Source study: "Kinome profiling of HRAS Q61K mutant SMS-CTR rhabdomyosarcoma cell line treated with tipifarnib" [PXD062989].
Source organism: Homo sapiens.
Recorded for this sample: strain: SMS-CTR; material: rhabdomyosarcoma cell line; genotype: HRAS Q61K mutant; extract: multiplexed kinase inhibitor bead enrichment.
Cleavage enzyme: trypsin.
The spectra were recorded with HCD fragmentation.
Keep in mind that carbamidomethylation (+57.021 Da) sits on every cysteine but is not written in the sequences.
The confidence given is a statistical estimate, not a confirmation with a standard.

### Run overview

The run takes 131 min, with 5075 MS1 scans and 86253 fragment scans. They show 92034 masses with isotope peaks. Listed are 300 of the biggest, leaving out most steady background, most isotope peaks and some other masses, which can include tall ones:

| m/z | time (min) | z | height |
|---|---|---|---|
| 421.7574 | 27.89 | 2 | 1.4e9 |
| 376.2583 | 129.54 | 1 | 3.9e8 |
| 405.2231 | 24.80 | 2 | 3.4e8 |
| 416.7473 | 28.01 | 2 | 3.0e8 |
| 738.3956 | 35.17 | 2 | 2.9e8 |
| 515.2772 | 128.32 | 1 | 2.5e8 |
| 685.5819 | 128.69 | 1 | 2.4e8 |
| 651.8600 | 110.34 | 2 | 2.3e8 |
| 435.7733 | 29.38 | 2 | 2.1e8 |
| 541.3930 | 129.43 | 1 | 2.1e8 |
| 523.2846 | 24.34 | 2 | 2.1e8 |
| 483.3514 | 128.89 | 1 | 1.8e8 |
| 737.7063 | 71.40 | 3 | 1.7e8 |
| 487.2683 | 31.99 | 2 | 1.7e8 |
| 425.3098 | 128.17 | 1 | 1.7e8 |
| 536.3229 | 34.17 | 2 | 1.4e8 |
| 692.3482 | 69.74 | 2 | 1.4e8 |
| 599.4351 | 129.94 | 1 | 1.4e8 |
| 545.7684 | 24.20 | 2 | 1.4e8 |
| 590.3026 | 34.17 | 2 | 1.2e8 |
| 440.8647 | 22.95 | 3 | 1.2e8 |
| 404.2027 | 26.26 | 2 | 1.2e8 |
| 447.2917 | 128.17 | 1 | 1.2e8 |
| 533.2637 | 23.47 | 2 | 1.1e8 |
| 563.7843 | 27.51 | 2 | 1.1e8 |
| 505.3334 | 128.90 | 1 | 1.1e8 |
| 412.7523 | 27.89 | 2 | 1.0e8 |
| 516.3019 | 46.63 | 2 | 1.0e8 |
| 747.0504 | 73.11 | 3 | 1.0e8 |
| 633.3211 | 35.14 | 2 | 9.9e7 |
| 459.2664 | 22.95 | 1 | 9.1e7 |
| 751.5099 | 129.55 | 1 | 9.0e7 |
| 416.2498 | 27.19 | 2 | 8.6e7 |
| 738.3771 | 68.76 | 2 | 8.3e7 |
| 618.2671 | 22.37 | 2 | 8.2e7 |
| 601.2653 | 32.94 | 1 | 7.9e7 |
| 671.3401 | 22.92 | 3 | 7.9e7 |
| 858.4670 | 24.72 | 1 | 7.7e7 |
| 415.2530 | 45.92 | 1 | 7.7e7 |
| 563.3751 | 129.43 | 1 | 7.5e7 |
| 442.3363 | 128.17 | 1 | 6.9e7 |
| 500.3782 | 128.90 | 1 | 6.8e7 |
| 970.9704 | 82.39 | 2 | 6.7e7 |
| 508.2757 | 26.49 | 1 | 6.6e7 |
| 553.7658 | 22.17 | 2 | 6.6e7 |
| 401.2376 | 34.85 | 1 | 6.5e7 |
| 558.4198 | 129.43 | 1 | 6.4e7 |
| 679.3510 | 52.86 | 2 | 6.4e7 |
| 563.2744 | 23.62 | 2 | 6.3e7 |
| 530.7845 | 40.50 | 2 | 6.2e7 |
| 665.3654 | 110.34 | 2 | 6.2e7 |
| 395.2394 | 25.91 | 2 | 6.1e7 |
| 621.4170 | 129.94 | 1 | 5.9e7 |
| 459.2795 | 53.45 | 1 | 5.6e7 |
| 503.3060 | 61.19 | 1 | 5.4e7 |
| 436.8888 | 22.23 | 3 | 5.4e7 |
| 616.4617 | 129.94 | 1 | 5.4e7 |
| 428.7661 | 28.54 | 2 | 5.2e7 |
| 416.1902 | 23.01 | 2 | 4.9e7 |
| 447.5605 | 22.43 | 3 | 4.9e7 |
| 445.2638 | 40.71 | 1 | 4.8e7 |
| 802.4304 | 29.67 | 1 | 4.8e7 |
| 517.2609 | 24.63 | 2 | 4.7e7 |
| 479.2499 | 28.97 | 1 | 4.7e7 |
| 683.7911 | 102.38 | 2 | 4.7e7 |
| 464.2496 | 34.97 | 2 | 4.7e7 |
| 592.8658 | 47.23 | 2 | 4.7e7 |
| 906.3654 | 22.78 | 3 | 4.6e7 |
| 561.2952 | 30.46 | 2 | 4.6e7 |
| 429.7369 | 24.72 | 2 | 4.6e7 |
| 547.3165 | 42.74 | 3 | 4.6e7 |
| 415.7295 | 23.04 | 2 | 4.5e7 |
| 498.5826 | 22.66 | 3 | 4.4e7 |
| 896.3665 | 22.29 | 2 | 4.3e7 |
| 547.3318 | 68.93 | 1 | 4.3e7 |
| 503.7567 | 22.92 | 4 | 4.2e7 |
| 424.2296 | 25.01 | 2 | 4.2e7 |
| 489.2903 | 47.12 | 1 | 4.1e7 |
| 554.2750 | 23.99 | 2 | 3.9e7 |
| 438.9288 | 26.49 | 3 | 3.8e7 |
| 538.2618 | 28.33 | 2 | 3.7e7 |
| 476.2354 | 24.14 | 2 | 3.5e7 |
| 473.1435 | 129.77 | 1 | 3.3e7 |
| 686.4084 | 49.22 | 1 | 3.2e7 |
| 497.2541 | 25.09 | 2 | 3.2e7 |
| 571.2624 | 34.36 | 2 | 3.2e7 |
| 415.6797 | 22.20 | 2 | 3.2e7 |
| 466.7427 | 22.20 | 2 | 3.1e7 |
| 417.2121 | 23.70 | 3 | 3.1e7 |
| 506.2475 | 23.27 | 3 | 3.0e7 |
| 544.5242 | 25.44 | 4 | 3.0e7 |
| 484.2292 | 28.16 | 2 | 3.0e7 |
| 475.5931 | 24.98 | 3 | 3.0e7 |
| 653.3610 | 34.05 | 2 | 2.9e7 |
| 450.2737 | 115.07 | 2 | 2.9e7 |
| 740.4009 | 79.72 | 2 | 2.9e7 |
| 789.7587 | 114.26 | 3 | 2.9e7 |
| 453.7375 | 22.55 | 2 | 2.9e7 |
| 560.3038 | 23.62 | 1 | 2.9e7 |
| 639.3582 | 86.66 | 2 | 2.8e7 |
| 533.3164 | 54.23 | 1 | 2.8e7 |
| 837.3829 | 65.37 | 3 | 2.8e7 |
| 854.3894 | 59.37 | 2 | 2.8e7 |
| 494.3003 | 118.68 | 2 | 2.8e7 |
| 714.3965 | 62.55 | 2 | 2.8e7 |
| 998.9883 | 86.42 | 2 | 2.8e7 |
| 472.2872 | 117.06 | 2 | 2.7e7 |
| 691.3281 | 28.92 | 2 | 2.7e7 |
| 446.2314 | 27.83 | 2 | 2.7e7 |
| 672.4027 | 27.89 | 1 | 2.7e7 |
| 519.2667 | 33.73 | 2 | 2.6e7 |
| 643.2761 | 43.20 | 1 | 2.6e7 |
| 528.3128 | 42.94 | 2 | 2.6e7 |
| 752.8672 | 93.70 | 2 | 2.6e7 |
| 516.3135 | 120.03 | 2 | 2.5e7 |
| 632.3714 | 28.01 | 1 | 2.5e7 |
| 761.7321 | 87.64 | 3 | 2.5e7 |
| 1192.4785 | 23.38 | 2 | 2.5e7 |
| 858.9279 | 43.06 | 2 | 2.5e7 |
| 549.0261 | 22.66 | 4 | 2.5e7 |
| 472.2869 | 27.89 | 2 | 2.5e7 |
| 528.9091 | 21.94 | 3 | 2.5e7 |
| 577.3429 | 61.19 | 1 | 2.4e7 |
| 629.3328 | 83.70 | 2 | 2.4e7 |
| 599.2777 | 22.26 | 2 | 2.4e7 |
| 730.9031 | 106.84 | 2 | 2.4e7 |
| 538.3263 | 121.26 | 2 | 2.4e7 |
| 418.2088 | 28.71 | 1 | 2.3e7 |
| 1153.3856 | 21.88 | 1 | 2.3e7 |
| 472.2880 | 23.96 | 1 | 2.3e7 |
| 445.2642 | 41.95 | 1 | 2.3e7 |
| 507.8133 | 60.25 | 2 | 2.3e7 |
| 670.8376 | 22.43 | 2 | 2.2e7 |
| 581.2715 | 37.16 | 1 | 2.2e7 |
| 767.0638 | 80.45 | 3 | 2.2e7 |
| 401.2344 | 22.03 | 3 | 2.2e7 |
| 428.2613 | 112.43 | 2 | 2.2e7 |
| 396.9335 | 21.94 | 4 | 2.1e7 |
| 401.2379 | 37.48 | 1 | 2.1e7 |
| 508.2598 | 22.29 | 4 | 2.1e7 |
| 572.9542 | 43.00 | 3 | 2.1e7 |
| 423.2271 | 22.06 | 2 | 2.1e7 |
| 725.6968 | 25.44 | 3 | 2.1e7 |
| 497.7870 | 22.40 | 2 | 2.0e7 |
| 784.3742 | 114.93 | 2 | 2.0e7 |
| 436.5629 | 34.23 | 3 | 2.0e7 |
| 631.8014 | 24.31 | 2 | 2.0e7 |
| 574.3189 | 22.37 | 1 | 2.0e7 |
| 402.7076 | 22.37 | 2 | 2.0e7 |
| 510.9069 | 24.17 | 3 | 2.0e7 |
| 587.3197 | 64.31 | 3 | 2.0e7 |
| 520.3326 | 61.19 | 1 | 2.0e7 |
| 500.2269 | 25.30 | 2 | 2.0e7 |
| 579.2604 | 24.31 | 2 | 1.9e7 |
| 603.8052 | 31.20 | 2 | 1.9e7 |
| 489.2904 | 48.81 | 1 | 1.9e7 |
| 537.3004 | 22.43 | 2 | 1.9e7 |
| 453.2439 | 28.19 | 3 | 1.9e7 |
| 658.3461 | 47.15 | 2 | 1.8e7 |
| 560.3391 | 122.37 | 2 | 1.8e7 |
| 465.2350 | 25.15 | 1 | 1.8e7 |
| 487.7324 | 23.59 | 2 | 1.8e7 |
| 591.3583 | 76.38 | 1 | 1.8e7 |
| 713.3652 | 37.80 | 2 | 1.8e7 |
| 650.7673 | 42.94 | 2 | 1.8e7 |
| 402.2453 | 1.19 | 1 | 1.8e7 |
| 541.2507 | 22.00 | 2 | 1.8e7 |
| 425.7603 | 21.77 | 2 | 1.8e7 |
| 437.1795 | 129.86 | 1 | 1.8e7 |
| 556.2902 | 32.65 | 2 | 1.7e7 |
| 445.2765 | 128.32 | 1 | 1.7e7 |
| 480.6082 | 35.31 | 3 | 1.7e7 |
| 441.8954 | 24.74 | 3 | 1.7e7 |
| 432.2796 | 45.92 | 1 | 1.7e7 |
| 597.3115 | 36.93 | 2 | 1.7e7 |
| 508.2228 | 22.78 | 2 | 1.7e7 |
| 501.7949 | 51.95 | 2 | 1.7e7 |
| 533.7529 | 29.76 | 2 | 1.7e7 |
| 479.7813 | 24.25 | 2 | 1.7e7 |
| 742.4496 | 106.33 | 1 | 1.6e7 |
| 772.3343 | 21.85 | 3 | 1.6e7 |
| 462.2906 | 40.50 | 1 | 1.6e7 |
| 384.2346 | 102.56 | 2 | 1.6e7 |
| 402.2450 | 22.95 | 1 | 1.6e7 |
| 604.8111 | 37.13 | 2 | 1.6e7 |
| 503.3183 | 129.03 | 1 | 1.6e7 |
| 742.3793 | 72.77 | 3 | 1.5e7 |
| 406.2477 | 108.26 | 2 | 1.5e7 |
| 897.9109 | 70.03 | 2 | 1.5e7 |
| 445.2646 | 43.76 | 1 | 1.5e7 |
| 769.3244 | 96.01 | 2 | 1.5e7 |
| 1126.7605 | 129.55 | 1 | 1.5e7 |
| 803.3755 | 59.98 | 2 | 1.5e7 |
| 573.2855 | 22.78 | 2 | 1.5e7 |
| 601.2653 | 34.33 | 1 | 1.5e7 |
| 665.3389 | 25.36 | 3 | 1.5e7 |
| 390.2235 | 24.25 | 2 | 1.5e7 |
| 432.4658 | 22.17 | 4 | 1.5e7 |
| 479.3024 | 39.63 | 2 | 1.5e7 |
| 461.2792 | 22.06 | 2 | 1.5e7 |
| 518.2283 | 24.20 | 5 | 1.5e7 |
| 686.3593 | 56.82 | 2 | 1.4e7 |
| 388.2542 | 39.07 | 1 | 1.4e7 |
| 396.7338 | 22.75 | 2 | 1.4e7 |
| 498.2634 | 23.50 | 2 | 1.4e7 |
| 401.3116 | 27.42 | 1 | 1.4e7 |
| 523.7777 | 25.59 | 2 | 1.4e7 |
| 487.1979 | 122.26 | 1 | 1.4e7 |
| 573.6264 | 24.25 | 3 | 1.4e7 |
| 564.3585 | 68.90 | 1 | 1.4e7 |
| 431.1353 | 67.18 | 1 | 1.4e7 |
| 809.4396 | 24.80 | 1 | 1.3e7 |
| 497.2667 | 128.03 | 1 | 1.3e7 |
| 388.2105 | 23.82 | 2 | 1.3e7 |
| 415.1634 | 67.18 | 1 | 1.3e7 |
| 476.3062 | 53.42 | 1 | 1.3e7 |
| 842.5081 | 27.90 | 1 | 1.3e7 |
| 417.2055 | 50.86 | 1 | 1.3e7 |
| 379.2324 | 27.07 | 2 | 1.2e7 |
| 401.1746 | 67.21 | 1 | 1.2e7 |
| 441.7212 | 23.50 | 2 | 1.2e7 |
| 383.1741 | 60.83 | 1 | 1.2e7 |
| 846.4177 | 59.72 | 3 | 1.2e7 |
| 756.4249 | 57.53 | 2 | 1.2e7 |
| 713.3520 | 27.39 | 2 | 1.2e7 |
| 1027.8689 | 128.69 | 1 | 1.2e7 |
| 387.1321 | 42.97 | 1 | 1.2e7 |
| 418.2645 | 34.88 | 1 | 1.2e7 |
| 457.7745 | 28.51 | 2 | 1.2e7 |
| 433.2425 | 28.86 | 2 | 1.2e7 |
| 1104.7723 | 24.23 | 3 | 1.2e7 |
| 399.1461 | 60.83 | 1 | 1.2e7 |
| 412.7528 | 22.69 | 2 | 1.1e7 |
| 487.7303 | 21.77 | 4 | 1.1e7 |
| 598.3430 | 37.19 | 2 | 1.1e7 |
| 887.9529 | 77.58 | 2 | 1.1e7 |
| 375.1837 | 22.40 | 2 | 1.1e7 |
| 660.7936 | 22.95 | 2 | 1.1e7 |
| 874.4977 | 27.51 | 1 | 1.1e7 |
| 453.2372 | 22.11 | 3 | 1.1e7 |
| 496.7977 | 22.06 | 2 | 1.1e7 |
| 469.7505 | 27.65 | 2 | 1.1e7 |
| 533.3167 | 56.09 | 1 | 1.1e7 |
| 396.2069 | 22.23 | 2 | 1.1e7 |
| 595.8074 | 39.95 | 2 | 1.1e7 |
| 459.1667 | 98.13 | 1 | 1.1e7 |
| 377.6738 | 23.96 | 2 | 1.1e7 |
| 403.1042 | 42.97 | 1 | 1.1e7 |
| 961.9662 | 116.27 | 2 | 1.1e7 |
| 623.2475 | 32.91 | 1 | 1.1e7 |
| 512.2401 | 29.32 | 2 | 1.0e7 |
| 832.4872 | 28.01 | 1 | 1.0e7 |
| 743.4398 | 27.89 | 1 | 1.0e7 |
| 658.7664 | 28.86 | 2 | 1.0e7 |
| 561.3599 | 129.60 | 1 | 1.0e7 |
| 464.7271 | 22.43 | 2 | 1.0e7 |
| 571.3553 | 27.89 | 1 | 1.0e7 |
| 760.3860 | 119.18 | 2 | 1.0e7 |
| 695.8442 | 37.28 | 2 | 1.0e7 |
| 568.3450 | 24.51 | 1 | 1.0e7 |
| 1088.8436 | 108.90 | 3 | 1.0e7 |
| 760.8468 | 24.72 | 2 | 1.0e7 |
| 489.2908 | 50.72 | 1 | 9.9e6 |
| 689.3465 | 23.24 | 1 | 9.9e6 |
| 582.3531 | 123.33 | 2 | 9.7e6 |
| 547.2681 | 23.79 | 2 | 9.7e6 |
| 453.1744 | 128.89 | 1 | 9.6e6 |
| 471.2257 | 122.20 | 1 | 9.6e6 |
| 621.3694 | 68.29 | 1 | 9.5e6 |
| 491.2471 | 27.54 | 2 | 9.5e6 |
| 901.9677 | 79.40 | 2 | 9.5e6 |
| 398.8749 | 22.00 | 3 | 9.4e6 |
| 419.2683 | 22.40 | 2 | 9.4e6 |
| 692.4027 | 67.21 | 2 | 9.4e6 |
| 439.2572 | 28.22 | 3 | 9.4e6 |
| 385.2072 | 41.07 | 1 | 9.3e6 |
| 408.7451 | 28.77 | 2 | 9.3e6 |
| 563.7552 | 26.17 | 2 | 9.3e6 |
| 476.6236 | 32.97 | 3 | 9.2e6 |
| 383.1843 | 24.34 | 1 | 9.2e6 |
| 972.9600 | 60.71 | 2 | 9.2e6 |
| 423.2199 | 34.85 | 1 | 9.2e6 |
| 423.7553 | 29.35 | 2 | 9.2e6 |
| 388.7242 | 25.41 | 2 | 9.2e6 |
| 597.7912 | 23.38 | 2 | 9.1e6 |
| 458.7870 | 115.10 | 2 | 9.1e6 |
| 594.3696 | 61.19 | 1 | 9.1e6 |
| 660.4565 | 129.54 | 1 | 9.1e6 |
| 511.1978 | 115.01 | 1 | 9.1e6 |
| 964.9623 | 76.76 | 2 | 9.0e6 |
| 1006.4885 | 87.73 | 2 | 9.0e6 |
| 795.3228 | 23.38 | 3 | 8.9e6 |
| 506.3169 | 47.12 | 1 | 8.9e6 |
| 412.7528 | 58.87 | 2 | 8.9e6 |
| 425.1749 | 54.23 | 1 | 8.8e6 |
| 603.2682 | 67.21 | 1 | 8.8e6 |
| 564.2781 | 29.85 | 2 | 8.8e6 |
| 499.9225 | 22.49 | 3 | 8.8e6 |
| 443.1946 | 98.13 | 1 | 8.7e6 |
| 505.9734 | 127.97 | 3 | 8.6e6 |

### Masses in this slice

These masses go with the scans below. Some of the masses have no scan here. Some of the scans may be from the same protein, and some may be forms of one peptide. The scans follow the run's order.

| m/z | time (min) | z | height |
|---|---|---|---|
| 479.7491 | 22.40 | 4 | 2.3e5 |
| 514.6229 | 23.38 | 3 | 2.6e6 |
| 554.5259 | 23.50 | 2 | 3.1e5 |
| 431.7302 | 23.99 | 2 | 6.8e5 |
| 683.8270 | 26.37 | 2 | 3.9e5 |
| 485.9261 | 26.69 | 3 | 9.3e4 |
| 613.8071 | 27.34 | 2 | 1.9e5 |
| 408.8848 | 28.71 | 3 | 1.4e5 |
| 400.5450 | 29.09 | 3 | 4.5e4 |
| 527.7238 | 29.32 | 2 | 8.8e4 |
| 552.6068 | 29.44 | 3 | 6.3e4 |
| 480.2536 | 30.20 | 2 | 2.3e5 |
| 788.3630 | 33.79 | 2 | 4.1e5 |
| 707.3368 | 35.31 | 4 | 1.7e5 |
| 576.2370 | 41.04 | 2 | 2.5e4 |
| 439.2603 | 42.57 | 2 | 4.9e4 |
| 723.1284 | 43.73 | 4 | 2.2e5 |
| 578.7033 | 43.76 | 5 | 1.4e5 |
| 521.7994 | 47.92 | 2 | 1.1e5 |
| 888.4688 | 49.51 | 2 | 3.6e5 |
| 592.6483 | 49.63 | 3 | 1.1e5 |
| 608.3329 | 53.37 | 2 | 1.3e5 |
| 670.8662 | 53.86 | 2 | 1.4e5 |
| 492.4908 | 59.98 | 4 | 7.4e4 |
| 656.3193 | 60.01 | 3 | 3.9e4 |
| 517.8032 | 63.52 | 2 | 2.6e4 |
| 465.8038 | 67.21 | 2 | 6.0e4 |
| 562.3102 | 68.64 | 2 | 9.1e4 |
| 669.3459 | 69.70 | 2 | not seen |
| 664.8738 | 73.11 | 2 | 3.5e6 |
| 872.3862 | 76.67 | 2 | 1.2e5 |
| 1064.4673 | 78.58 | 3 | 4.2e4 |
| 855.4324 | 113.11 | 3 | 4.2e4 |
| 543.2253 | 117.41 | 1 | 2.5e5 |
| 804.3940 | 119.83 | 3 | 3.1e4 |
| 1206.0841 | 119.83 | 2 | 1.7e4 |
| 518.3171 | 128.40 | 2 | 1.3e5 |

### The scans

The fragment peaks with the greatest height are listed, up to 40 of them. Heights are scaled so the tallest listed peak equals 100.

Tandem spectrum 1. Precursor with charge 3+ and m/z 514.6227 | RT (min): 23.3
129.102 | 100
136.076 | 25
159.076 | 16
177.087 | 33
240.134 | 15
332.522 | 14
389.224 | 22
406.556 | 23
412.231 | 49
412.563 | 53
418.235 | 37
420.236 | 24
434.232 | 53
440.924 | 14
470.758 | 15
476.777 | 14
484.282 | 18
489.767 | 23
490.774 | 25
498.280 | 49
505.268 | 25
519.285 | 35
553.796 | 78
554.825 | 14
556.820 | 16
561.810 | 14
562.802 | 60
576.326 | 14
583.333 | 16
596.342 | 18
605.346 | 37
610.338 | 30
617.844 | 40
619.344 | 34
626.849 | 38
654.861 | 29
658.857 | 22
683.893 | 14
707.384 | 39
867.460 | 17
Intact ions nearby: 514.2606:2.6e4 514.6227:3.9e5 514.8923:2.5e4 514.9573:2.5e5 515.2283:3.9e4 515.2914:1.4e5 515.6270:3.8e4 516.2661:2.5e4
Leading candidate: KPPRPGAPGHLGSLAS [99%]
Labelled peaks: 177.087 is y2; 658.857 is y14(2+); 707.384 is y15(2+); 498.280 is b10(2+); 554.825 is b11(2+); 583.333 is b12(2+); 626.849 is b13(2+); 159.076 is y2-H2O; 489.767 is b10-NH3(2+); 617.844 is b13-H2O(2+); 576.326 is internal PPRPGA

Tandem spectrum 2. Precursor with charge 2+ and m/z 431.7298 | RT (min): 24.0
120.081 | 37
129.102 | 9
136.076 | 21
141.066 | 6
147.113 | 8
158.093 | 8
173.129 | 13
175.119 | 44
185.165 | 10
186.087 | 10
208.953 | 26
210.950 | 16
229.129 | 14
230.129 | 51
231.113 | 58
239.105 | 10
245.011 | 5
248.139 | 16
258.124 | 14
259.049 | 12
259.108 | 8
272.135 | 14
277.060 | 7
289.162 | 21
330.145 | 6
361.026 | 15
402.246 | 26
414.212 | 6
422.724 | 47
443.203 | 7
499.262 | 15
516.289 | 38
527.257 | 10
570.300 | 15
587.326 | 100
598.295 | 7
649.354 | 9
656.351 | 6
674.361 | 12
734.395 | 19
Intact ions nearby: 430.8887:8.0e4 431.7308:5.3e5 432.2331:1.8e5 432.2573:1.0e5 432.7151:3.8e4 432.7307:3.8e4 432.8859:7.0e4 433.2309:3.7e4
Leading candidate: QFANLNR [99%]
Labelled peaks: 175.119 is y1; 289.162 is y2; 402.246 is y3; 516.289 is y4; 587.326 is y5; 734.395 is y6; 158.093 is y1-NH3; 272.135 is y2-NH3; 499.262 is y4-NH3; 570.300 is y5-NH3; 258.124 is b2-H2O; 259.108 is b2-NH3; 330.145 is b3-NH3; 443.203 is b4-H2O; 248.139 is a2; 422.724 is precursor-H2O(2+); 186.087 is internal AN; 120.081 is Imm-F

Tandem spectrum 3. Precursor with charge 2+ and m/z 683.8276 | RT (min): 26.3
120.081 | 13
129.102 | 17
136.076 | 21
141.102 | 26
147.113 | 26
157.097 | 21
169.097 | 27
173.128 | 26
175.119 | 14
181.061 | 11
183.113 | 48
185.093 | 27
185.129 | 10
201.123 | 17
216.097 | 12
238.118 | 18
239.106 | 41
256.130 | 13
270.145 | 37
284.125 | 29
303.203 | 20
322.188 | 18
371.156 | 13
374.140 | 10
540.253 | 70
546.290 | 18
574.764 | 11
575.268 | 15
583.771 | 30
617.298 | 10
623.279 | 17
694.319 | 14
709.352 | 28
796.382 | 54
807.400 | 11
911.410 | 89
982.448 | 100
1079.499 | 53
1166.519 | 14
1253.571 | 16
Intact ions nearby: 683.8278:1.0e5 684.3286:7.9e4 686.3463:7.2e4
Leading candidate: LSSPADSYNEGVK [99%]
Labelled peaks: 147.113 is y1; 303.203 is y3; 546.290 is y5; 709.352 is y6; 796.382 is y7; 911.410 is y8; 982.448 is y9; 1079.499 is y10; 540.253 is y10(2+); 583.771 is y11(2+); 1253.571 is y12; 201.123 is b2; 129.102 is y1-H2O; 574.764 is y11-H2O(2+); 183.113 is b2-H2O; 270.145 is b3-H2O; 173.128 is a2; 141.102 is internal PA-CO; 157.097 is internal GV; 169.097 is internal PA; 185.093 is internal SP; 238.118 is internal SPA-H2O; 256.130 is internal SPA; 284.125 is internal PAD; 371.156 is internal SPAD; 136.076 is Imm-Y; 575.268 is y11-H2O(2+) iso1

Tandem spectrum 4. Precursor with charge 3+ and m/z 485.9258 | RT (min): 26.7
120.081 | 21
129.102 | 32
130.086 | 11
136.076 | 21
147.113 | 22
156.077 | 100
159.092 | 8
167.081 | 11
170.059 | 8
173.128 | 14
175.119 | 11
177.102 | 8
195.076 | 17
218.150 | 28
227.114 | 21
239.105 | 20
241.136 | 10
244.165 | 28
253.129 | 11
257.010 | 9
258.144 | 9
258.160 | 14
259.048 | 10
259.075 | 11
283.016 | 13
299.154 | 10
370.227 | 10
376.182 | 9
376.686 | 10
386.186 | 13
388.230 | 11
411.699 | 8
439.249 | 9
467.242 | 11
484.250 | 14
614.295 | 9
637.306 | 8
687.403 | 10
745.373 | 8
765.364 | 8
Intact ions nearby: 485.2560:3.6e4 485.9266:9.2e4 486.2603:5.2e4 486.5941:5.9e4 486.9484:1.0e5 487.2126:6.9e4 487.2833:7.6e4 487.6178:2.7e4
Leading candidate: QM(+15.99)LTAAHALAVDAK [60%]; or other [40%]
Labelled peaks: 147.113 is y1; 218.150 is y2; 687.403 is y7; 129.102 is y1-H2O; 130.086 is y1-NH3; 439.249 is y9-H2O(2+); 259.075 is b2-NH3; 614.295 is b6-H2O; 376.182 is b7-H2O(2+); 411.699 is b8-H2O(2+)

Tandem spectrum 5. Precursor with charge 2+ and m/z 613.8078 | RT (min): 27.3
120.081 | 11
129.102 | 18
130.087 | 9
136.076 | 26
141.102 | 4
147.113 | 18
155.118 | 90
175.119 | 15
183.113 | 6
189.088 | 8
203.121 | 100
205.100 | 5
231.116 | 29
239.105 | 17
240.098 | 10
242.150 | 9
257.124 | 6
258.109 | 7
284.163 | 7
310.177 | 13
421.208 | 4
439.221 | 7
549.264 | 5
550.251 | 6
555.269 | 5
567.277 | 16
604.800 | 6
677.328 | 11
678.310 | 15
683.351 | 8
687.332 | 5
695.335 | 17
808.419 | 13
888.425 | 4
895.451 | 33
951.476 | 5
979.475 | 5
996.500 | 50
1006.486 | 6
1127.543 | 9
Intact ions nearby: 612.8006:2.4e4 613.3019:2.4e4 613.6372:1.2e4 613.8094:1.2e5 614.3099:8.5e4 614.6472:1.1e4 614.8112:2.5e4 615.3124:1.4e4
Leading candidate: VMTSLQQEYK [99%]
Labelled peaks: 147.113 is y1; 310.177 is y2; 439.221 is y3; 567.277 is y4; 695.335 is y5; 808.419 is y6; 895.451 is y7; 996.500 is y8; 1127.543 is y9; 231.116 is b2; 129.102 is y1-H2O; 130.087 is y1-NH3; 421.208 is y3-H2O; 549.264 is y4-H2O; 550.251 is y4-NH3; 677.328 is y5-H2O; 678.310 is y5-NH3; 979.475 is y8-NH3; 555.269 is y9-H2O(2+); 203.121 is a2; 604.800 is precursor-H2O(2+); 189.088 is internal TS; 240.098 is internal QE-H2O; 242.150 is internal LQ; 257.124 is internal QQ; 258.109 is internal QE; 136.076 is Imm-Y

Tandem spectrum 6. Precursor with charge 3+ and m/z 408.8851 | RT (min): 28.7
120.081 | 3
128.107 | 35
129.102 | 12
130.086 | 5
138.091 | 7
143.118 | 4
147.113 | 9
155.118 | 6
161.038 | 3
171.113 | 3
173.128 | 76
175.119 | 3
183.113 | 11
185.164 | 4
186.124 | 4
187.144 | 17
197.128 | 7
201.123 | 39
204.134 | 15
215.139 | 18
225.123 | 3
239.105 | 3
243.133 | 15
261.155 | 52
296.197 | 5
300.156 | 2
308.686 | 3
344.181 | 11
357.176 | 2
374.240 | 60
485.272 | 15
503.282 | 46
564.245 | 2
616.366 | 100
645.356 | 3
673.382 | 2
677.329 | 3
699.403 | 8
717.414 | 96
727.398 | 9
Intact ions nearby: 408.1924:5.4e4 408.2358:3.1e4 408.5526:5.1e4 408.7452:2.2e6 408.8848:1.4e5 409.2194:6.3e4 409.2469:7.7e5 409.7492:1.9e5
Leading candidate: VLPTHLMEER [45%]; or other [55%]
Labelled peaks: 175.119 is y1; 564.245 is y4; 677.329 is y5; 185.164 is a2

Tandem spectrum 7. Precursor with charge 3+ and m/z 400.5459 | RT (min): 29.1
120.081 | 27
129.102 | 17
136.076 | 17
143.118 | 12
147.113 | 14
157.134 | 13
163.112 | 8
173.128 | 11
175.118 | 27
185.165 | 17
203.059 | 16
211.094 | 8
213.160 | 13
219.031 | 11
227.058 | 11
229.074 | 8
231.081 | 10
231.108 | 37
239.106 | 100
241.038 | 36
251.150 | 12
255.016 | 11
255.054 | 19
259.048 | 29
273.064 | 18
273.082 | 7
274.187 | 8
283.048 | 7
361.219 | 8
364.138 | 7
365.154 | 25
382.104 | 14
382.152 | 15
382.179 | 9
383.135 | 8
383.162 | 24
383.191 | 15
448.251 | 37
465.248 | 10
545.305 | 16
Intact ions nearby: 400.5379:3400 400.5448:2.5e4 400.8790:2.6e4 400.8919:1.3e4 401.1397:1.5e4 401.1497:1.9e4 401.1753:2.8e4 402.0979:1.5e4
Leading candidate: LHVDMGVSSVR [90%]
Labelled peaks: 175.118 is y1; 274.187 is y2; 361.219 is y3; 448.251 is y4; 251.150 is b2; 465.248 is b4

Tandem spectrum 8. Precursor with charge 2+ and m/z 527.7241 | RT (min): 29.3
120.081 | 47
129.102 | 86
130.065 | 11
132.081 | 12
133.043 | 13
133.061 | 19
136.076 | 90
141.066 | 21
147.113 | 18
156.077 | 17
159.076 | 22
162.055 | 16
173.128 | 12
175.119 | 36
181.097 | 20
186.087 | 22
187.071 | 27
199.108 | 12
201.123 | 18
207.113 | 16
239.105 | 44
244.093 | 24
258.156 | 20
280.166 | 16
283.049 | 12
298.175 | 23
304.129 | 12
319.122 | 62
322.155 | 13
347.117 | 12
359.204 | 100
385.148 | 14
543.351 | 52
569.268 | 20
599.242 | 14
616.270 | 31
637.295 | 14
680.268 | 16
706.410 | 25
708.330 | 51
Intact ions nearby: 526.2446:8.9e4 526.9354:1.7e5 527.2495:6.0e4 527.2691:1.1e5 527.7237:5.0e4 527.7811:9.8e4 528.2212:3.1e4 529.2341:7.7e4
Leading candidate: CWAYDPSR [95%]
Labelled peaks: 175.119 is y1; 359.204 is y3; 637.295 is y5; 708.330 is y6; 347.117 is b2; 133.043 is a1; 319.122 is a2; 136.076 is Imm-Y

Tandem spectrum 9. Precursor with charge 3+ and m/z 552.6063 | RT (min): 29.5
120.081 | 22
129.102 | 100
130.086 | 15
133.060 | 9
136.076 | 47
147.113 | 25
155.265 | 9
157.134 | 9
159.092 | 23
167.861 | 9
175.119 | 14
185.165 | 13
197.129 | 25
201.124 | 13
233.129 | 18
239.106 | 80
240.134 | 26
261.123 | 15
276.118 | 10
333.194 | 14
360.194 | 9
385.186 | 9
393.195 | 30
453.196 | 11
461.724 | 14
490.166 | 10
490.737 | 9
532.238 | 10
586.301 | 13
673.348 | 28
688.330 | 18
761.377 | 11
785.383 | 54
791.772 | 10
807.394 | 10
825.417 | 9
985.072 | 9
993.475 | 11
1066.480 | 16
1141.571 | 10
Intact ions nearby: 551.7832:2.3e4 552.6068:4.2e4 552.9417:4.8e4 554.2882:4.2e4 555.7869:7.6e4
Leading candidate: EKYELAHPPEEWK [98%]
Labelled peaks: 147.113 is y1; 333.194 is y2; 688.330 is y5; 785.383 is y6; 393.195 is y6(2+); 461.724 is y7(2+); 993.475 is y8; 129.102 is y1-H2O; 130.086 is y1-NH3; 240.134 is b2-H2O; 532.238 is b4-H2O; 453.196 is internal PPEE; 136.076 is Imm-Y; 159.092 is Imm-W

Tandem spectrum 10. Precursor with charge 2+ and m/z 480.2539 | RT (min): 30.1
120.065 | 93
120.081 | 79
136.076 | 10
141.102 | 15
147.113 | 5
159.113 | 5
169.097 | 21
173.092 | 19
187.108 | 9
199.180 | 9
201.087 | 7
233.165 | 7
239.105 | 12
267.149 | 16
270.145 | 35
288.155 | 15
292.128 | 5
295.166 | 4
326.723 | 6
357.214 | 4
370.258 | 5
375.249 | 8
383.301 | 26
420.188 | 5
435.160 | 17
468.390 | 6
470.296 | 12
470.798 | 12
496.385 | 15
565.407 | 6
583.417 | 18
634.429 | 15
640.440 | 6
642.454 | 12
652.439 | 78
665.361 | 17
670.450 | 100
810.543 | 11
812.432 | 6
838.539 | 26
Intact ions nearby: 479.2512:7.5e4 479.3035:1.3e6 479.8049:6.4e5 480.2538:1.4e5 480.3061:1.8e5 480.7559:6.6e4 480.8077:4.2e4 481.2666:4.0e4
Leading candidate: FFYQQVK [65%]; or other [35%]
Labelled peaks: 147.113 is y1; 665.361 is y5; 812.432 is y6; 357.214 is y3-NH3; 267.149 is a2; 120.081 is Imm-F; 136.076 is Imm-Y

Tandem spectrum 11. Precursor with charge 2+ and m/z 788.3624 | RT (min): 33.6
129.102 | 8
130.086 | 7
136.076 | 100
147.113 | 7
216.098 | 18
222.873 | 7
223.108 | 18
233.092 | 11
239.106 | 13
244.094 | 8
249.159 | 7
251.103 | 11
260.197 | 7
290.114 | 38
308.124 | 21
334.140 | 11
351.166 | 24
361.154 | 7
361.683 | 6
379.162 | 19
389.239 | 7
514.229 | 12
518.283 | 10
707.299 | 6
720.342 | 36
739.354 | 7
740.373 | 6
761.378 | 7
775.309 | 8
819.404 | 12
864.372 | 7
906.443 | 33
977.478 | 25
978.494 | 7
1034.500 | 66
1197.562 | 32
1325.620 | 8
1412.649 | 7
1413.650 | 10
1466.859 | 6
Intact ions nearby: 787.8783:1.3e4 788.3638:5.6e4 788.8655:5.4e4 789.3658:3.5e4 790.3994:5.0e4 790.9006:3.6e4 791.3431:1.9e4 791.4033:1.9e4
Leading candidate: YSGAYGASVSDEELK [99%]
Labelled peaks: 147.113 is y1; 260.197 is y2; 389.239 is y3; 518.283 is y4; 720.342 is y6; 819.404 is y7; 906.443 is y8; 977.478 is y9; 1034.500 is y10; 1197.562 is y11; 1325.620 is y13; 1412.649 is y14; 251.103 is b2; 308.124 is b3; 379.162 is b4; 129.102 is y1-H2O; 130.086 is y1-NH3; 233.092 is b2-H2O; 290.114 is b3-H2O; 361.154 is b4-H2O; 223.108 is a2; 351.166 is a4; 216.098 is internal SGA; 136.076 is Imm-Y; 1413.650 is y14 iso1

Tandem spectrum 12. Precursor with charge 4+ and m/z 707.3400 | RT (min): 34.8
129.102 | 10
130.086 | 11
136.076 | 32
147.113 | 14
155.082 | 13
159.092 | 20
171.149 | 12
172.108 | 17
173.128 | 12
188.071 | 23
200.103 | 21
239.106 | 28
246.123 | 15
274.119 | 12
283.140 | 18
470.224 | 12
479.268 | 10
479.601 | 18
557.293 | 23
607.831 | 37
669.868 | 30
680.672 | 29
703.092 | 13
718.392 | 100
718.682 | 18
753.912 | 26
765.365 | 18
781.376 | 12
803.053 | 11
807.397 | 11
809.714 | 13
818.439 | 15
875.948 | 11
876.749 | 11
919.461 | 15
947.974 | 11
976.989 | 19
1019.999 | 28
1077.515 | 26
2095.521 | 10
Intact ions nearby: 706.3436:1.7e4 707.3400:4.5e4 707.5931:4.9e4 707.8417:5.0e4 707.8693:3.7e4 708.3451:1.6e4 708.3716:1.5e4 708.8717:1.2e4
Leading candidate: QATVSWDSGGSDEAPPKPSRPGYPSPR [90%]
Labelled peaks: 557.293 is y10(2+); 669.868 is y12(2+); 718.392 is y13(2+); 479.268 is y13(3+); 753.912 is y14(2+); 818.439 is y15(2+); 875.948 is y16(2+); 919.461 is y17(2+); 947.974 is y18(2+); 1019.999 is y20(2+); 1077.515 is y21(2+); 718.682 is y21(3+); 809.714 is y23(3+); 200.103 is b2; 283.140 is b3-H2O; 470.224 is b5-NH3; 172.108 is a2; 703.092 is precursor-NH3(4+); 155.082 is internal PG; 246.123 is internal SW-CO; 274.119 is internal SW; 136.076 is Imm-Y; 159.092 is Imm-W

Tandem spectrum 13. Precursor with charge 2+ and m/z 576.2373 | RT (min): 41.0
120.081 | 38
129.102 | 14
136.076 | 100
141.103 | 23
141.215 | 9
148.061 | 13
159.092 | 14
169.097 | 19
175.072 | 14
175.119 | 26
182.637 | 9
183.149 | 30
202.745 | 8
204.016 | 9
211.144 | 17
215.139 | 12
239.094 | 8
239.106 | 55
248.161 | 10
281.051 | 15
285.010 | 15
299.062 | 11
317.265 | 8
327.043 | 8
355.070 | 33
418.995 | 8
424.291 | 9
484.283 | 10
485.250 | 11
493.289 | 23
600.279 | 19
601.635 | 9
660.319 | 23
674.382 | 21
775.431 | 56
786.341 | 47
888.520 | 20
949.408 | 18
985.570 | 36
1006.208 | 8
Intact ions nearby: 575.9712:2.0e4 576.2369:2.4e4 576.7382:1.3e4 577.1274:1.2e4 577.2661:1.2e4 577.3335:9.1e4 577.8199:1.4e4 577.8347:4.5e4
Leading candidate: DSYGEDYFR [85%]; or other [15%]
Labelled peaks: 175.119 is y1; 485.250 is y3; 600.279 is y4; 786.341 is y6; 949.408 is y7; 175.072 is a2; 120.081 is Imm-F; 136.076 is Imm-Y

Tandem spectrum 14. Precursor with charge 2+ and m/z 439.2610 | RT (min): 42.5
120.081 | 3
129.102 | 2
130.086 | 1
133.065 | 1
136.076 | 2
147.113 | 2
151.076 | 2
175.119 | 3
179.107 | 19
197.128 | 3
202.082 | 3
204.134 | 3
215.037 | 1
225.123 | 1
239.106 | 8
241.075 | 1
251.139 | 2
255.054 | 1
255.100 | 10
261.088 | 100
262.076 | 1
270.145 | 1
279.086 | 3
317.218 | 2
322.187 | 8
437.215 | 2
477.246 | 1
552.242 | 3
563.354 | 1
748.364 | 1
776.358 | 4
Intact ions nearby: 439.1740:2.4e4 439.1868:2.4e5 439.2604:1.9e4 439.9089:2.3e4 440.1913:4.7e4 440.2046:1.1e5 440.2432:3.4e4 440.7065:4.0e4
Leading candidate: SNIFVIGK [80%]; or other [20%]
Labelled peaks: 147.113 is y1; 204.134 is y2; 317.218 is y3; 563.354 is y5; 202.082 is b2; 129.102 is y1-H2O; 130.086 is y1-NH3; 120.081 is Imm-F

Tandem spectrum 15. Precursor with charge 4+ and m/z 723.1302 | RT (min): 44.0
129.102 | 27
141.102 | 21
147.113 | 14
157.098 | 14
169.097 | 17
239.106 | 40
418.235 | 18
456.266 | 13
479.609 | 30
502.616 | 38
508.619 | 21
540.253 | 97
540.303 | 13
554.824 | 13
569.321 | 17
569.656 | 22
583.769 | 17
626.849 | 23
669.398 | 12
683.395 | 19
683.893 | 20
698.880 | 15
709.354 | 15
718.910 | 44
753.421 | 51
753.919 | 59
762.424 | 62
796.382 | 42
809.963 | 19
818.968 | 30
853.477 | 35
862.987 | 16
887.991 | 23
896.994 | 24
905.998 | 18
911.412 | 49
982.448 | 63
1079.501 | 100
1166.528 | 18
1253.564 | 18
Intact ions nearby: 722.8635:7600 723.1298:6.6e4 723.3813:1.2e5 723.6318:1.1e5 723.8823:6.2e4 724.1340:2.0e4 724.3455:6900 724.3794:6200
Against scan 3, the neutral mass is about 1522.85 Da heavier. Recurring here: scan 3's y6, y7, y8, y9, y10, y10(2+), y11(2+) and y12.
Leading candidate: KPPRPGAPGHLGSLASLSSPADSYNEGVK [90%]
Labelled peaks: 147.113 is y1; 709.354 is y6; 796.382 is y7; 911.412 is y8; 982.448 is y9; 1079.501 is y10; 540.253 is y10(2+); 1166.528 is y11; 583.769 is y11(2+); 1253.564 is y12; 554.824 is b11(2+); 626.849 is b13(2+); 418.235 is b13(3+); 683.395 is b14(2+); 718.910 is b15(2+); 479.609 is b15(3+); 762.424 is b16(2+); 508.619 is b16(3+); 818.968 is b17(2+); 905.998 is b19(2+); 129.102 is y1-H2O; 753.421 is b16-H2O(2+); 753.919 is b16-NH3(2+); 809.963 is b17-H2O(2+); 853.477 is b18-H2O(2+); 896.994 is b19-H2O(2+); 141.102 is internal AP-CO; 157.098 is internal GV; 169.097 is internal AP; 683.893 is b14(2+) iso1

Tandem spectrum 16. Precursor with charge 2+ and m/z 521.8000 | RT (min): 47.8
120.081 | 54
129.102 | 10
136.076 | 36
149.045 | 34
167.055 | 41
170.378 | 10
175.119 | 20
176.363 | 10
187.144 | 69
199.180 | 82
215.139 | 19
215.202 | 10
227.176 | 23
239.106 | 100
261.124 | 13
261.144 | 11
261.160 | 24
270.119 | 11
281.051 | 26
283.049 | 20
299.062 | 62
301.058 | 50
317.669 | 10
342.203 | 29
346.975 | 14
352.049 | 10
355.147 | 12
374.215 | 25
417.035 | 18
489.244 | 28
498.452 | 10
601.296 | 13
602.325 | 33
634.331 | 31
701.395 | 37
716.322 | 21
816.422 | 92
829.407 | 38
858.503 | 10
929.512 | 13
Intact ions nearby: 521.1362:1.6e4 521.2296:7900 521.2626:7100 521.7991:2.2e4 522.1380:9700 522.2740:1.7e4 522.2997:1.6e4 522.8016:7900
Leading candidate: LLDVIDQAR [99%]
Labelled peaks: 175.119 is y1; 374.215 is y3; 489.244 is y4; 602.325 is y5; 701.395 is y6; 816.422 is y7; 929.512 is y8; 227.176 is b2; 342.203 is b3; 199.180 is a2

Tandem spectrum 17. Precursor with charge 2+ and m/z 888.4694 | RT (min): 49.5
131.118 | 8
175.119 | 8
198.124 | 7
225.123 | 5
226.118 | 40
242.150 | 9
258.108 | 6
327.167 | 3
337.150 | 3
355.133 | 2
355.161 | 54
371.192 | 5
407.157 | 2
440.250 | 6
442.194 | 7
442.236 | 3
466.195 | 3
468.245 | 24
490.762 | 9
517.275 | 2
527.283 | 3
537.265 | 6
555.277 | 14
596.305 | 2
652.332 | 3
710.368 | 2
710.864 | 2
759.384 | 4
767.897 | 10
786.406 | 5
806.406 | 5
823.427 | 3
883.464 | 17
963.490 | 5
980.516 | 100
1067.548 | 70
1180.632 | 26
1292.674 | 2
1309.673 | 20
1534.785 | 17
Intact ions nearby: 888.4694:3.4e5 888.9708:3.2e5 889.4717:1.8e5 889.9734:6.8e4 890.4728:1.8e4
Leading candidate: LQPQEISPPPTANLDR [99%]
Labelled peaks: 175.119 is y1; 517.275 is y4; 786.406 is y7; 883.464 is y8; 442.236 is y8(2+); 980.516 is y9; 490.762 is y9(2+); 1067.548 is y10; 1180.632 is y11; 1309.673 is y12; 1534.785 is y14; 767.897 is y14(2+); 242.150 is b2; 596.305 is b5; 963.490 is y9-NH3; 710.368 is y13-H2O(2+); 710.864 is y13-NH3(2+); 759.384 is y14-NH3(2+); 225.123 is b2-NH3; 198.124 is internal QP-CO; 226.118 is internal QP; 258.108 is internal QE; 337.150 is internal PQE-H2O; 355.161 is internal PQE; 371.192 is internal QEI; 468.245 is internal PQEI; 555.277 is internal PQEIS; 652.332 is internal PQEISP

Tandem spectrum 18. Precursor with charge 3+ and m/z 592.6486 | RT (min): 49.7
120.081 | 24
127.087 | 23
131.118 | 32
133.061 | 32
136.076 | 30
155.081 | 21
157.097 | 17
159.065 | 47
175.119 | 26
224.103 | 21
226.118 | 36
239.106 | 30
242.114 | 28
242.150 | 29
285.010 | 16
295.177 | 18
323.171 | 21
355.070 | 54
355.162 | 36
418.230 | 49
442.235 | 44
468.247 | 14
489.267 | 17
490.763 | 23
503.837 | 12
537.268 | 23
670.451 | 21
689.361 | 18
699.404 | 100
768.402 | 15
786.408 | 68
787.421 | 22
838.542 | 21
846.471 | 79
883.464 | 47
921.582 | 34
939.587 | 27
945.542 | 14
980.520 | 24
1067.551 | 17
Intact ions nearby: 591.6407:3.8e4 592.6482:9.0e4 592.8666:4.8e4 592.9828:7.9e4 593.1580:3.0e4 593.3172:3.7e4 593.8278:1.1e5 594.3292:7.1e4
The same neutral mass as scan 17, in a different charge state and at about the same time. Shared peaks include that scan's b2, y1, y7, y8, y8(2+), y9, y9(2+) and y10.
Leading candidate: LQPQEISPPPTANLDR [90%]
Labelled peaks: 175.119 is y1; 689.361 is y6; 786.408 is y7; 883.464 is y8; 442.235 is y8(2+); 980.520 is y9; 490.763 is y9(2+); 1067.551 is y10; 242.150 is b2; 768.402 is y7-H2O; 355.162 is internal PQE; 468.247 is internal PQEI

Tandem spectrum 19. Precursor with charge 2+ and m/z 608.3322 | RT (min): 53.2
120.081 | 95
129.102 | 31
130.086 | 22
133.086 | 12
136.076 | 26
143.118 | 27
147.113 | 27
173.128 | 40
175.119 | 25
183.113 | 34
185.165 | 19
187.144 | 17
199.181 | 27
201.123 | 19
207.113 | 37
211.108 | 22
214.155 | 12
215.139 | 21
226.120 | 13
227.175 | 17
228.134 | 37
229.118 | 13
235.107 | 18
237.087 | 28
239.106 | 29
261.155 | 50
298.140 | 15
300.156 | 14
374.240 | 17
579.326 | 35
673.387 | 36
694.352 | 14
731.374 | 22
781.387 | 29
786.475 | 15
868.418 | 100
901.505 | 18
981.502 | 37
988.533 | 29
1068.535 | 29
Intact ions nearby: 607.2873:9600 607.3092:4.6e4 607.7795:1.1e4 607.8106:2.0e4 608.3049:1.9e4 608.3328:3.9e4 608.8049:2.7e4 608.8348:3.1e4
Leading candidate: LNSDLGELINK [99%]
Labelled peaks: 147.113 is y1; 261.155 is y2; 374.240 is y3; 673.387 is y6; 786.475 is y7; 901.505 is y8; 988.533 is y9; 228.134 is b2; 129.102 is y1-H2O; 130.086 is y1-NH3; 211.108 is b2-NH3; 298.140 is b3-NH3; 300.156 is internal LGE

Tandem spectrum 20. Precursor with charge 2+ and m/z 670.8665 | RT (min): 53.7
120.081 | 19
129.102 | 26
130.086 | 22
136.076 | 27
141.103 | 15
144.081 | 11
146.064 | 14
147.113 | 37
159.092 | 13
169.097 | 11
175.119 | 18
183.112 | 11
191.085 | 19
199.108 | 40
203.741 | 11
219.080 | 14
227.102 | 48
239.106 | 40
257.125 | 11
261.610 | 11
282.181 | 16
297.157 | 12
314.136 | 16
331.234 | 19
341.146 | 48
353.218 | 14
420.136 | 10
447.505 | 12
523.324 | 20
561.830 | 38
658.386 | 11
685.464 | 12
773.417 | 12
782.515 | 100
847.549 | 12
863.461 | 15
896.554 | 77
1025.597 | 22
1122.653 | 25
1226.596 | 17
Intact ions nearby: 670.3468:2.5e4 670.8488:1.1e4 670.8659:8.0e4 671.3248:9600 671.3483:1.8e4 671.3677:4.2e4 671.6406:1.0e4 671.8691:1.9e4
Leading candidate: MSPENPALAVAIK [99%]
Labelled peaks: 147.113 is y1; 331.234 is y3; 685.464 is y7; 782.515 is y8; 896.554 is y9; 1025.597 is y10; 1122.653 is y11; 561.830 is y11(2+); 219.080 is b2; 129.102 is y1-H2O; 130.086 is y1-NH3; 191.085 is a2; 141.103 is internal PA-CO; 169.097 is internal PA; 199.108 is internal PE-CO; 227.102 is internal PE; 282.181 is internal PAL; 314.136 is internal SPE; 341.146 is internal PEN; 353.218 is internal PALA; 523.324 is internal PALAVA

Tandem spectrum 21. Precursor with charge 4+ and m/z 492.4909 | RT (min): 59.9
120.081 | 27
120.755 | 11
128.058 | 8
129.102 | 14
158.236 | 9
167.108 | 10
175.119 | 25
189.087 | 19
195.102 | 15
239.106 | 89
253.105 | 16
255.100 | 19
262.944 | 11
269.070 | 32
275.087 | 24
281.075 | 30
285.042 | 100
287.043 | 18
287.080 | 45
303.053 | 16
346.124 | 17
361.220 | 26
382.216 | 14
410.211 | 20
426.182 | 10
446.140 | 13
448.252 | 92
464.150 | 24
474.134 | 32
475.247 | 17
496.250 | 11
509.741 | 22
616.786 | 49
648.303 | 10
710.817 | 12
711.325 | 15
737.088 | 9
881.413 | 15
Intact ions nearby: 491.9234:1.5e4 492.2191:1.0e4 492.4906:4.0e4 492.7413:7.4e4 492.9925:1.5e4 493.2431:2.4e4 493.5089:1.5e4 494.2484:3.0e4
Relative to scan 7, this peptide measures about 767.32 Da heavier. Shared peaks include scan 7's y1, y3 and y4.
Leading candidate: SEEVHWLHVDMGVSSVR [99%]
Labelled peaks: 175.119 is y1; 361.220 is y3; 448.252 is y4; 475.247 is y9(2+); 346.124 is b3; 881.413 is b7; 509.741 is b8(2+); 616.786 is b10(2+); 710.817 is b12(2+); 189.087 is a2

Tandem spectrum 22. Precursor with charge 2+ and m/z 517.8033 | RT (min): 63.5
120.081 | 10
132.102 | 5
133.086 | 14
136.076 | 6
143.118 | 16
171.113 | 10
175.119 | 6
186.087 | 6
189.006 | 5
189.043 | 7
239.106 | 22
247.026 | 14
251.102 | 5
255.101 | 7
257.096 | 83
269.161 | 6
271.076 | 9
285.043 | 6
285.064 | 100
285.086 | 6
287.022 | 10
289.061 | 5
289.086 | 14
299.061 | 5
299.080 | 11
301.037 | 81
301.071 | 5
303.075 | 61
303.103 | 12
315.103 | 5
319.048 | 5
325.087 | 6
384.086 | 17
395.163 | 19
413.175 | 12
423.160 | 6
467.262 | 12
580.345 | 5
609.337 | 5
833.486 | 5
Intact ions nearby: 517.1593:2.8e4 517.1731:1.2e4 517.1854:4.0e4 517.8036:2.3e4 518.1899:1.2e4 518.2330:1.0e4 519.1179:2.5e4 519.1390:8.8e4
Leading candidate: GIGQVLPTHL [80%]; or other [20%]
Labelled peaks: 132.102 is y1; 269.161 is y2; 467.262 is y4; 580.345 is y5; 171.113 is b2; 143.118 is a2

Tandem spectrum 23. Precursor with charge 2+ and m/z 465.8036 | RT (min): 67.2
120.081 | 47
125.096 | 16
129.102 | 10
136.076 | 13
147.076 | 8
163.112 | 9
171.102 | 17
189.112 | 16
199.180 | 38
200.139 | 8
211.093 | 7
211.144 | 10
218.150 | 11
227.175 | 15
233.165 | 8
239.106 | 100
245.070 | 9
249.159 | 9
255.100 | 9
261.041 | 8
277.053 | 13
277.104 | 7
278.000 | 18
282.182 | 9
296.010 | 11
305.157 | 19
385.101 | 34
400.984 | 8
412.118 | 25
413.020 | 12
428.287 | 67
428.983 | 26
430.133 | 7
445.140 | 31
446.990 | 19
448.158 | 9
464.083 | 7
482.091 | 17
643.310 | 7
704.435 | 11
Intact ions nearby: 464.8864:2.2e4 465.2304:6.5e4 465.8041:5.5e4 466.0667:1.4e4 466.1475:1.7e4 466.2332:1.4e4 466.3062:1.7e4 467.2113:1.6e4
Leading candidate: LLYIPLAK [90%]
Labelled peaks: 218.150 is y2; 428.287 is y4; 704.435 is y6; 227.175 is b2; 129.102 is y1-H2O; 200.139 is y2-H2O; 199.180 is a2; 282.182 is internal PLA; 136.076 is Imm-Y

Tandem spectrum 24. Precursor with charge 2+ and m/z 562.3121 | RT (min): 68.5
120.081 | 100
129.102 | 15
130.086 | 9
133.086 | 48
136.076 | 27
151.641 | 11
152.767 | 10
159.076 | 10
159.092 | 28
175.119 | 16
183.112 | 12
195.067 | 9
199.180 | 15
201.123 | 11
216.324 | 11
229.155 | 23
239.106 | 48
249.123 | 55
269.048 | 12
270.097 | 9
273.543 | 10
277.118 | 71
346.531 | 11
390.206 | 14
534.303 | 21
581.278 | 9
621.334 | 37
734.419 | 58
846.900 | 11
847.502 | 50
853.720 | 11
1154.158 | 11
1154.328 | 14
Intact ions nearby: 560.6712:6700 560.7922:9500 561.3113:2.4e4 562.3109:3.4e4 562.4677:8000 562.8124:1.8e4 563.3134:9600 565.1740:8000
Leading candidate: FEILSPVYR [99%]
Labelled peaks: 175.119 is y1; 534.303 is y4; 621.334 is y5; 734.419 is y6; 847.502 is y7; 277.118 is b2; 390.206 is b3; 249.123 is a2; 183.112 is internal LS-H2O; 201.123 is internal LS; 120.081 is Imm-F; 136.076 is Imm-Y

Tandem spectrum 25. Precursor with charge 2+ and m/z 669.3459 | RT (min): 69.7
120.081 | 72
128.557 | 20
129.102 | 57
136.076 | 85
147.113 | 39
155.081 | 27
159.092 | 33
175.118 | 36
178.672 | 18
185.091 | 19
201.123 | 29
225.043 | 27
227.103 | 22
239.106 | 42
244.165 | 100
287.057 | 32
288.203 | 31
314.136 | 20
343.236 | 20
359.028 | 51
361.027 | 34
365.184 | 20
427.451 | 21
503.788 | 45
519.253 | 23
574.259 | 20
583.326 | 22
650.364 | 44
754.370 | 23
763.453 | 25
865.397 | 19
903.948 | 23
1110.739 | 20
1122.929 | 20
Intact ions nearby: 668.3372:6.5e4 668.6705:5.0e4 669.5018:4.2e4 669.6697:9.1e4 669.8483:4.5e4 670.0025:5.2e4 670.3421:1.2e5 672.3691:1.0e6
Leading candidate: no peptide assigned

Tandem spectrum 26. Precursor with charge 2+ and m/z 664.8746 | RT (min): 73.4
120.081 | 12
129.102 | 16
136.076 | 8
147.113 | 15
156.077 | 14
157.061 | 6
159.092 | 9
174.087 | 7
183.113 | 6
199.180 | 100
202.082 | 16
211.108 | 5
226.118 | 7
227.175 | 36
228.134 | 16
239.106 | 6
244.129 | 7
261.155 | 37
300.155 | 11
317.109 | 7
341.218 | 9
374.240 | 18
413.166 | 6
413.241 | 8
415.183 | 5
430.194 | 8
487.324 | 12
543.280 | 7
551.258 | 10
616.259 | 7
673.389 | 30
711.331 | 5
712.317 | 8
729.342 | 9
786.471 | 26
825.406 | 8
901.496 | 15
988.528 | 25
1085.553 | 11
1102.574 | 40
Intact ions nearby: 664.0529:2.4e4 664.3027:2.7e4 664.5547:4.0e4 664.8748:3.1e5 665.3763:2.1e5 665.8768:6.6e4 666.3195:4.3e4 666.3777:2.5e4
Compared with scan 19, the neutral mass is about 113.08 Da heavier. Shared peaks include scan 19's y1, y2, y3, y6, y7, y8 and y9. Moved by the same mass: scan 19's b2 to 341.218 (b3 here).
Leading candidate: LLNSDLGELINK [99%]
Labelled peaks: 147.113 is y1; 261.155 is y2; 374.240 is y3; 487.324 is y4; 673.389 is y6; 786.471 is y7; 901.496 is y8; 988.528 is y9; 1102.574 is y10; 227.175 is b2; 341.218 is b3; 543.280 is b5; 129.102 is y1-H2O; 244.129 is y2-NH3; 1085.553 is y10-NH3; 825.406 is b8-NH3; 199.180 is a2; 174.087 is internal NS-CO; 202.082 is internal NS; 228.134 is internal LN; 300.155 is internal LGE; 317.109 is internal NSD; 413.241 is internal LGEL; 415.183 is internal DLGE; 430.194 is internal LNSD

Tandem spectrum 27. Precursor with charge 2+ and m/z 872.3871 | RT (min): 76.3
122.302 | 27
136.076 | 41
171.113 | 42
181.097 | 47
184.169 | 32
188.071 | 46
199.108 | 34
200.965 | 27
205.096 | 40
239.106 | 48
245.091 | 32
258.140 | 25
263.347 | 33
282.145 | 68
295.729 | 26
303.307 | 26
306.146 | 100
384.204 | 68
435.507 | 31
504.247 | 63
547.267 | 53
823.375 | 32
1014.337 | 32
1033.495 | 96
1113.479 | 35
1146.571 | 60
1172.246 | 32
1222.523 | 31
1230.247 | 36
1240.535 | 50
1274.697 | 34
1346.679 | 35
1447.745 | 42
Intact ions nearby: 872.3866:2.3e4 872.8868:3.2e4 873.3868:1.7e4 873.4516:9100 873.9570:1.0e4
Leading candidate: VFHYFESNSEPTTW [90%]
Labelled peaks: 205.096 is y1; 306.146 is y2; 504.247 is y4; 384.204 is b3; 547.267 is b4; 823.375 is b6; 1240.535 is b10; 1222.523 is b10-H2O; 136.076 is Imm-Y

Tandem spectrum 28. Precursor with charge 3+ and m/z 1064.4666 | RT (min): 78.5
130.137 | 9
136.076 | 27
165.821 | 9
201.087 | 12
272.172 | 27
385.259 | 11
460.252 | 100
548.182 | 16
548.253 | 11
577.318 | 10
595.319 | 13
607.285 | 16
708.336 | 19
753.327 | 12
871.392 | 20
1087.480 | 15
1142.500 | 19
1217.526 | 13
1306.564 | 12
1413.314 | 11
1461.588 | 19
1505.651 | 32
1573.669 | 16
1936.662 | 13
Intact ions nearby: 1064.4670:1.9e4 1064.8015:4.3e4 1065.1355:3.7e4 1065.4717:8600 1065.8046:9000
Leading candidate: THAVSVSETDDYAEIIDEEDTYTM(+15.99)PSTR [90%]
Labelled peaks: 460.252 is y4; 607.285 is y5; 708.336 is y6; 871.392 is y7; 1087.480 is y9; 1573.669 is y13; 595.319 is b6; 1142.500 is b11; 1505.651 is b14; 753.327 is b14(2+); 577.318 is b6-H2O; 201.087 is internal AE; 136.076 is Imm-Y

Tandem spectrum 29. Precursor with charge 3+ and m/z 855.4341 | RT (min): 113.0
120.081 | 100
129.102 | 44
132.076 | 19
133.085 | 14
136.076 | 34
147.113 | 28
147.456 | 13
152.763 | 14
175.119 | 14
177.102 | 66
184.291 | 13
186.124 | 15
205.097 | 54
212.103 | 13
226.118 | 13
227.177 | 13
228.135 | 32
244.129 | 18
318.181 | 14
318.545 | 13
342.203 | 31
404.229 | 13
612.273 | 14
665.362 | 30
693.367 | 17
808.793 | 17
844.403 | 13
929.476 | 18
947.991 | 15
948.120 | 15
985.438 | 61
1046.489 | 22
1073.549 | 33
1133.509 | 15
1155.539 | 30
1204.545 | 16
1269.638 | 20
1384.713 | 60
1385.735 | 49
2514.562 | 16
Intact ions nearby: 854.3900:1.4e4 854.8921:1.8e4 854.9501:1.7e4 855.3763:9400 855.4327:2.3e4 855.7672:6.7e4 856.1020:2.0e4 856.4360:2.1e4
Leading candidate: GFLNQFTEDKPTLNFFYQQVK [90%]
Labelled peaks: 147.113 is y1; 665.362 is y5; 1073.549 is y8; 929.476 is y15(2+); 205.097 is b2; 318.181 is b3; 129.102 is y1-H2O; 177.102 is a2; 228.135 is internal LN; 244.129 is internal DK; 120.081 is Imm-F; 136.076 is Imm-Y

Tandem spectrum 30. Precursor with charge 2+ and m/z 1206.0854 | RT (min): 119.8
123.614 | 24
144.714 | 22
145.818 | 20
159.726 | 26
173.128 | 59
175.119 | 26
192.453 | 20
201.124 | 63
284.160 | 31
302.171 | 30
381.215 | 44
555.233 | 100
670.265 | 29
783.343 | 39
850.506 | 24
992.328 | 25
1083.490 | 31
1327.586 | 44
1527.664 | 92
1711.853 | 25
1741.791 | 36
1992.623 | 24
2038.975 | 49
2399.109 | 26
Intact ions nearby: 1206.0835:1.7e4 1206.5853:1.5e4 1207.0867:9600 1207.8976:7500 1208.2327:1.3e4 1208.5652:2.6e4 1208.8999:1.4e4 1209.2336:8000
Leading candidate: TVTAPSLTIAENMADLIDGYCR [90%]
Labelled peaks: 175.119 is y1; 555.233 is y4; 670.265 is y5; 783.343 is y6; 1327.586 is y11; 1527.664 is y13; 1741.791 is y15; 2038.975 is y18; 201.124 is b2; 302.171 is b3; 284.160 is b3-H2O; 173.128 is a2

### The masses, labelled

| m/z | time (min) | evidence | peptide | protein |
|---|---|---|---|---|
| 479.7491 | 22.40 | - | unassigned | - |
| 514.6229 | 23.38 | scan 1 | KPPRPGAPGHLGSLAS | PTK2 |
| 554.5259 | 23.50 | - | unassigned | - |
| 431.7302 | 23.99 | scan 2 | QFANLNR | PTK2 |
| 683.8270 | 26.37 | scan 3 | LSSPADSYNEGVK | PTK2 |
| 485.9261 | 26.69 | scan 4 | QM(+15.99)LTAAHALAVDAK (uncertain) | PTK2, if the peptide is right |
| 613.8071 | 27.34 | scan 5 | VMTSLQQEYK | PTK2 |
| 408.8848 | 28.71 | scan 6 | VLPTHLMEER (only a guess) | PTK2, if the peptide is right |
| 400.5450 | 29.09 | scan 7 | LHVDMGVSSVR | PTK2 |
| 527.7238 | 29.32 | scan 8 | CWAYDPSR | PTK2 |
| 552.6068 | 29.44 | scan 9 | EKYELAHPPEEWK | PTK2 |
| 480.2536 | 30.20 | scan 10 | FFYQQVK (uncertain) | PTK2, if the peptide is right |
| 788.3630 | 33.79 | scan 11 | YSGAYGASVSDEELK | CHCHD3 |
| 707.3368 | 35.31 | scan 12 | QATVSWDSGGSDEAPPKPSRPGYPSPR | PTK2 |
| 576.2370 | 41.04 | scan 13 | DSYGEDYFR | SDR9C7 |
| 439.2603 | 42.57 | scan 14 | SNIFVIGK (uncertain) | RPS4X, if the peptide is right |
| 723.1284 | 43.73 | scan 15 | KPPRPGAPGHLGSLASLSSPADSYNEGVK | PTK2 |
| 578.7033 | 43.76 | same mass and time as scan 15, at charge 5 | KPPRPGAPGHLGSLASLSSPADSYNEGVK | PTK2 |
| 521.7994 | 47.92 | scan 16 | LLDVIDQAR | PTK2 |
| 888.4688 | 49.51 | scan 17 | LQPQEISPPPTANLDR | PTK2 |
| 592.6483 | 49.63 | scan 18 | LQPQEISPPPTANLDR | PTK2 |
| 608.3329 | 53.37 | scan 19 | LNSDLGELINK | PTK2 |
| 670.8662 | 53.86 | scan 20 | MSPENPALAVAIK | PTK2 |
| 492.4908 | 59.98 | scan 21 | SEEVHWLHVDMGVSSVR | PTK2 |
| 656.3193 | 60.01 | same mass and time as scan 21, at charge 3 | SEEVHWLHVDMGVSSVR | PTK2 |
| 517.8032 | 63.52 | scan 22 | GIGQVLPTHL (uncertain) | PTK2, if the peptide is right |
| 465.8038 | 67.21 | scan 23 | LLYIPLAK | SDR9C7 |
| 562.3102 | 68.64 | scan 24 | FEILSPVYR | PTK2 |
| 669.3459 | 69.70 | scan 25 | unassigned | - |
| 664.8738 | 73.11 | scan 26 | LLNSDLGELINK | PTK2 |
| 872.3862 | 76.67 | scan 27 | VFHYFESNSEPTTW | PTK2 |
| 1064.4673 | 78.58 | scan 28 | THAVSVSETDDYAEIIDEEDTYTM(+15.99)PSTR | PTK2 |
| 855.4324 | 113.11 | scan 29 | GFLNQFTEDKPTLNFFYQQVK | PTK2 |
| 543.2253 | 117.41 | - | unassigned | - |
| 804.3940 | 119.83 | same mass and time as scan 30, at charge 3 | TVTAPSLTIAENMADLIDGYCR | PTK2 |
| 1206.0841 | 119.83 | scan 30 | TVTAPSLTIAENMADLIDGYCR | PTK2 |
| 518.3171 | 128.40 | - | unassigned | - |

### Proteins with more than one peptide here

- Scans 1, 2, 3, 5, 7, 8, 9, 12, 15, 16, 17, 18, 19, 20, 21, 24, 26, 27, 28, 29 and 30: 20 peptides of Focal adhesion kinase 1 (PTK2, Q05397). These scans cover residues 39-52, 92-121, 132-152, 230-236, 244-252, 328-349, 386-413, 442-454, 658-665, 698-724, 875-919, 989-1000, 1008-1017 and 1034-1042 of its 1052 residues. Scans 4, 6, 10 and 22 may belong here too.
- Scans 13 and 23: 2 peptides of Short-chain dehydrogenase/reductase family 9C member 7 (SDR9C7, Q8NEX9). These scans cover residues 232-240 and 285-292 of its 313 residues.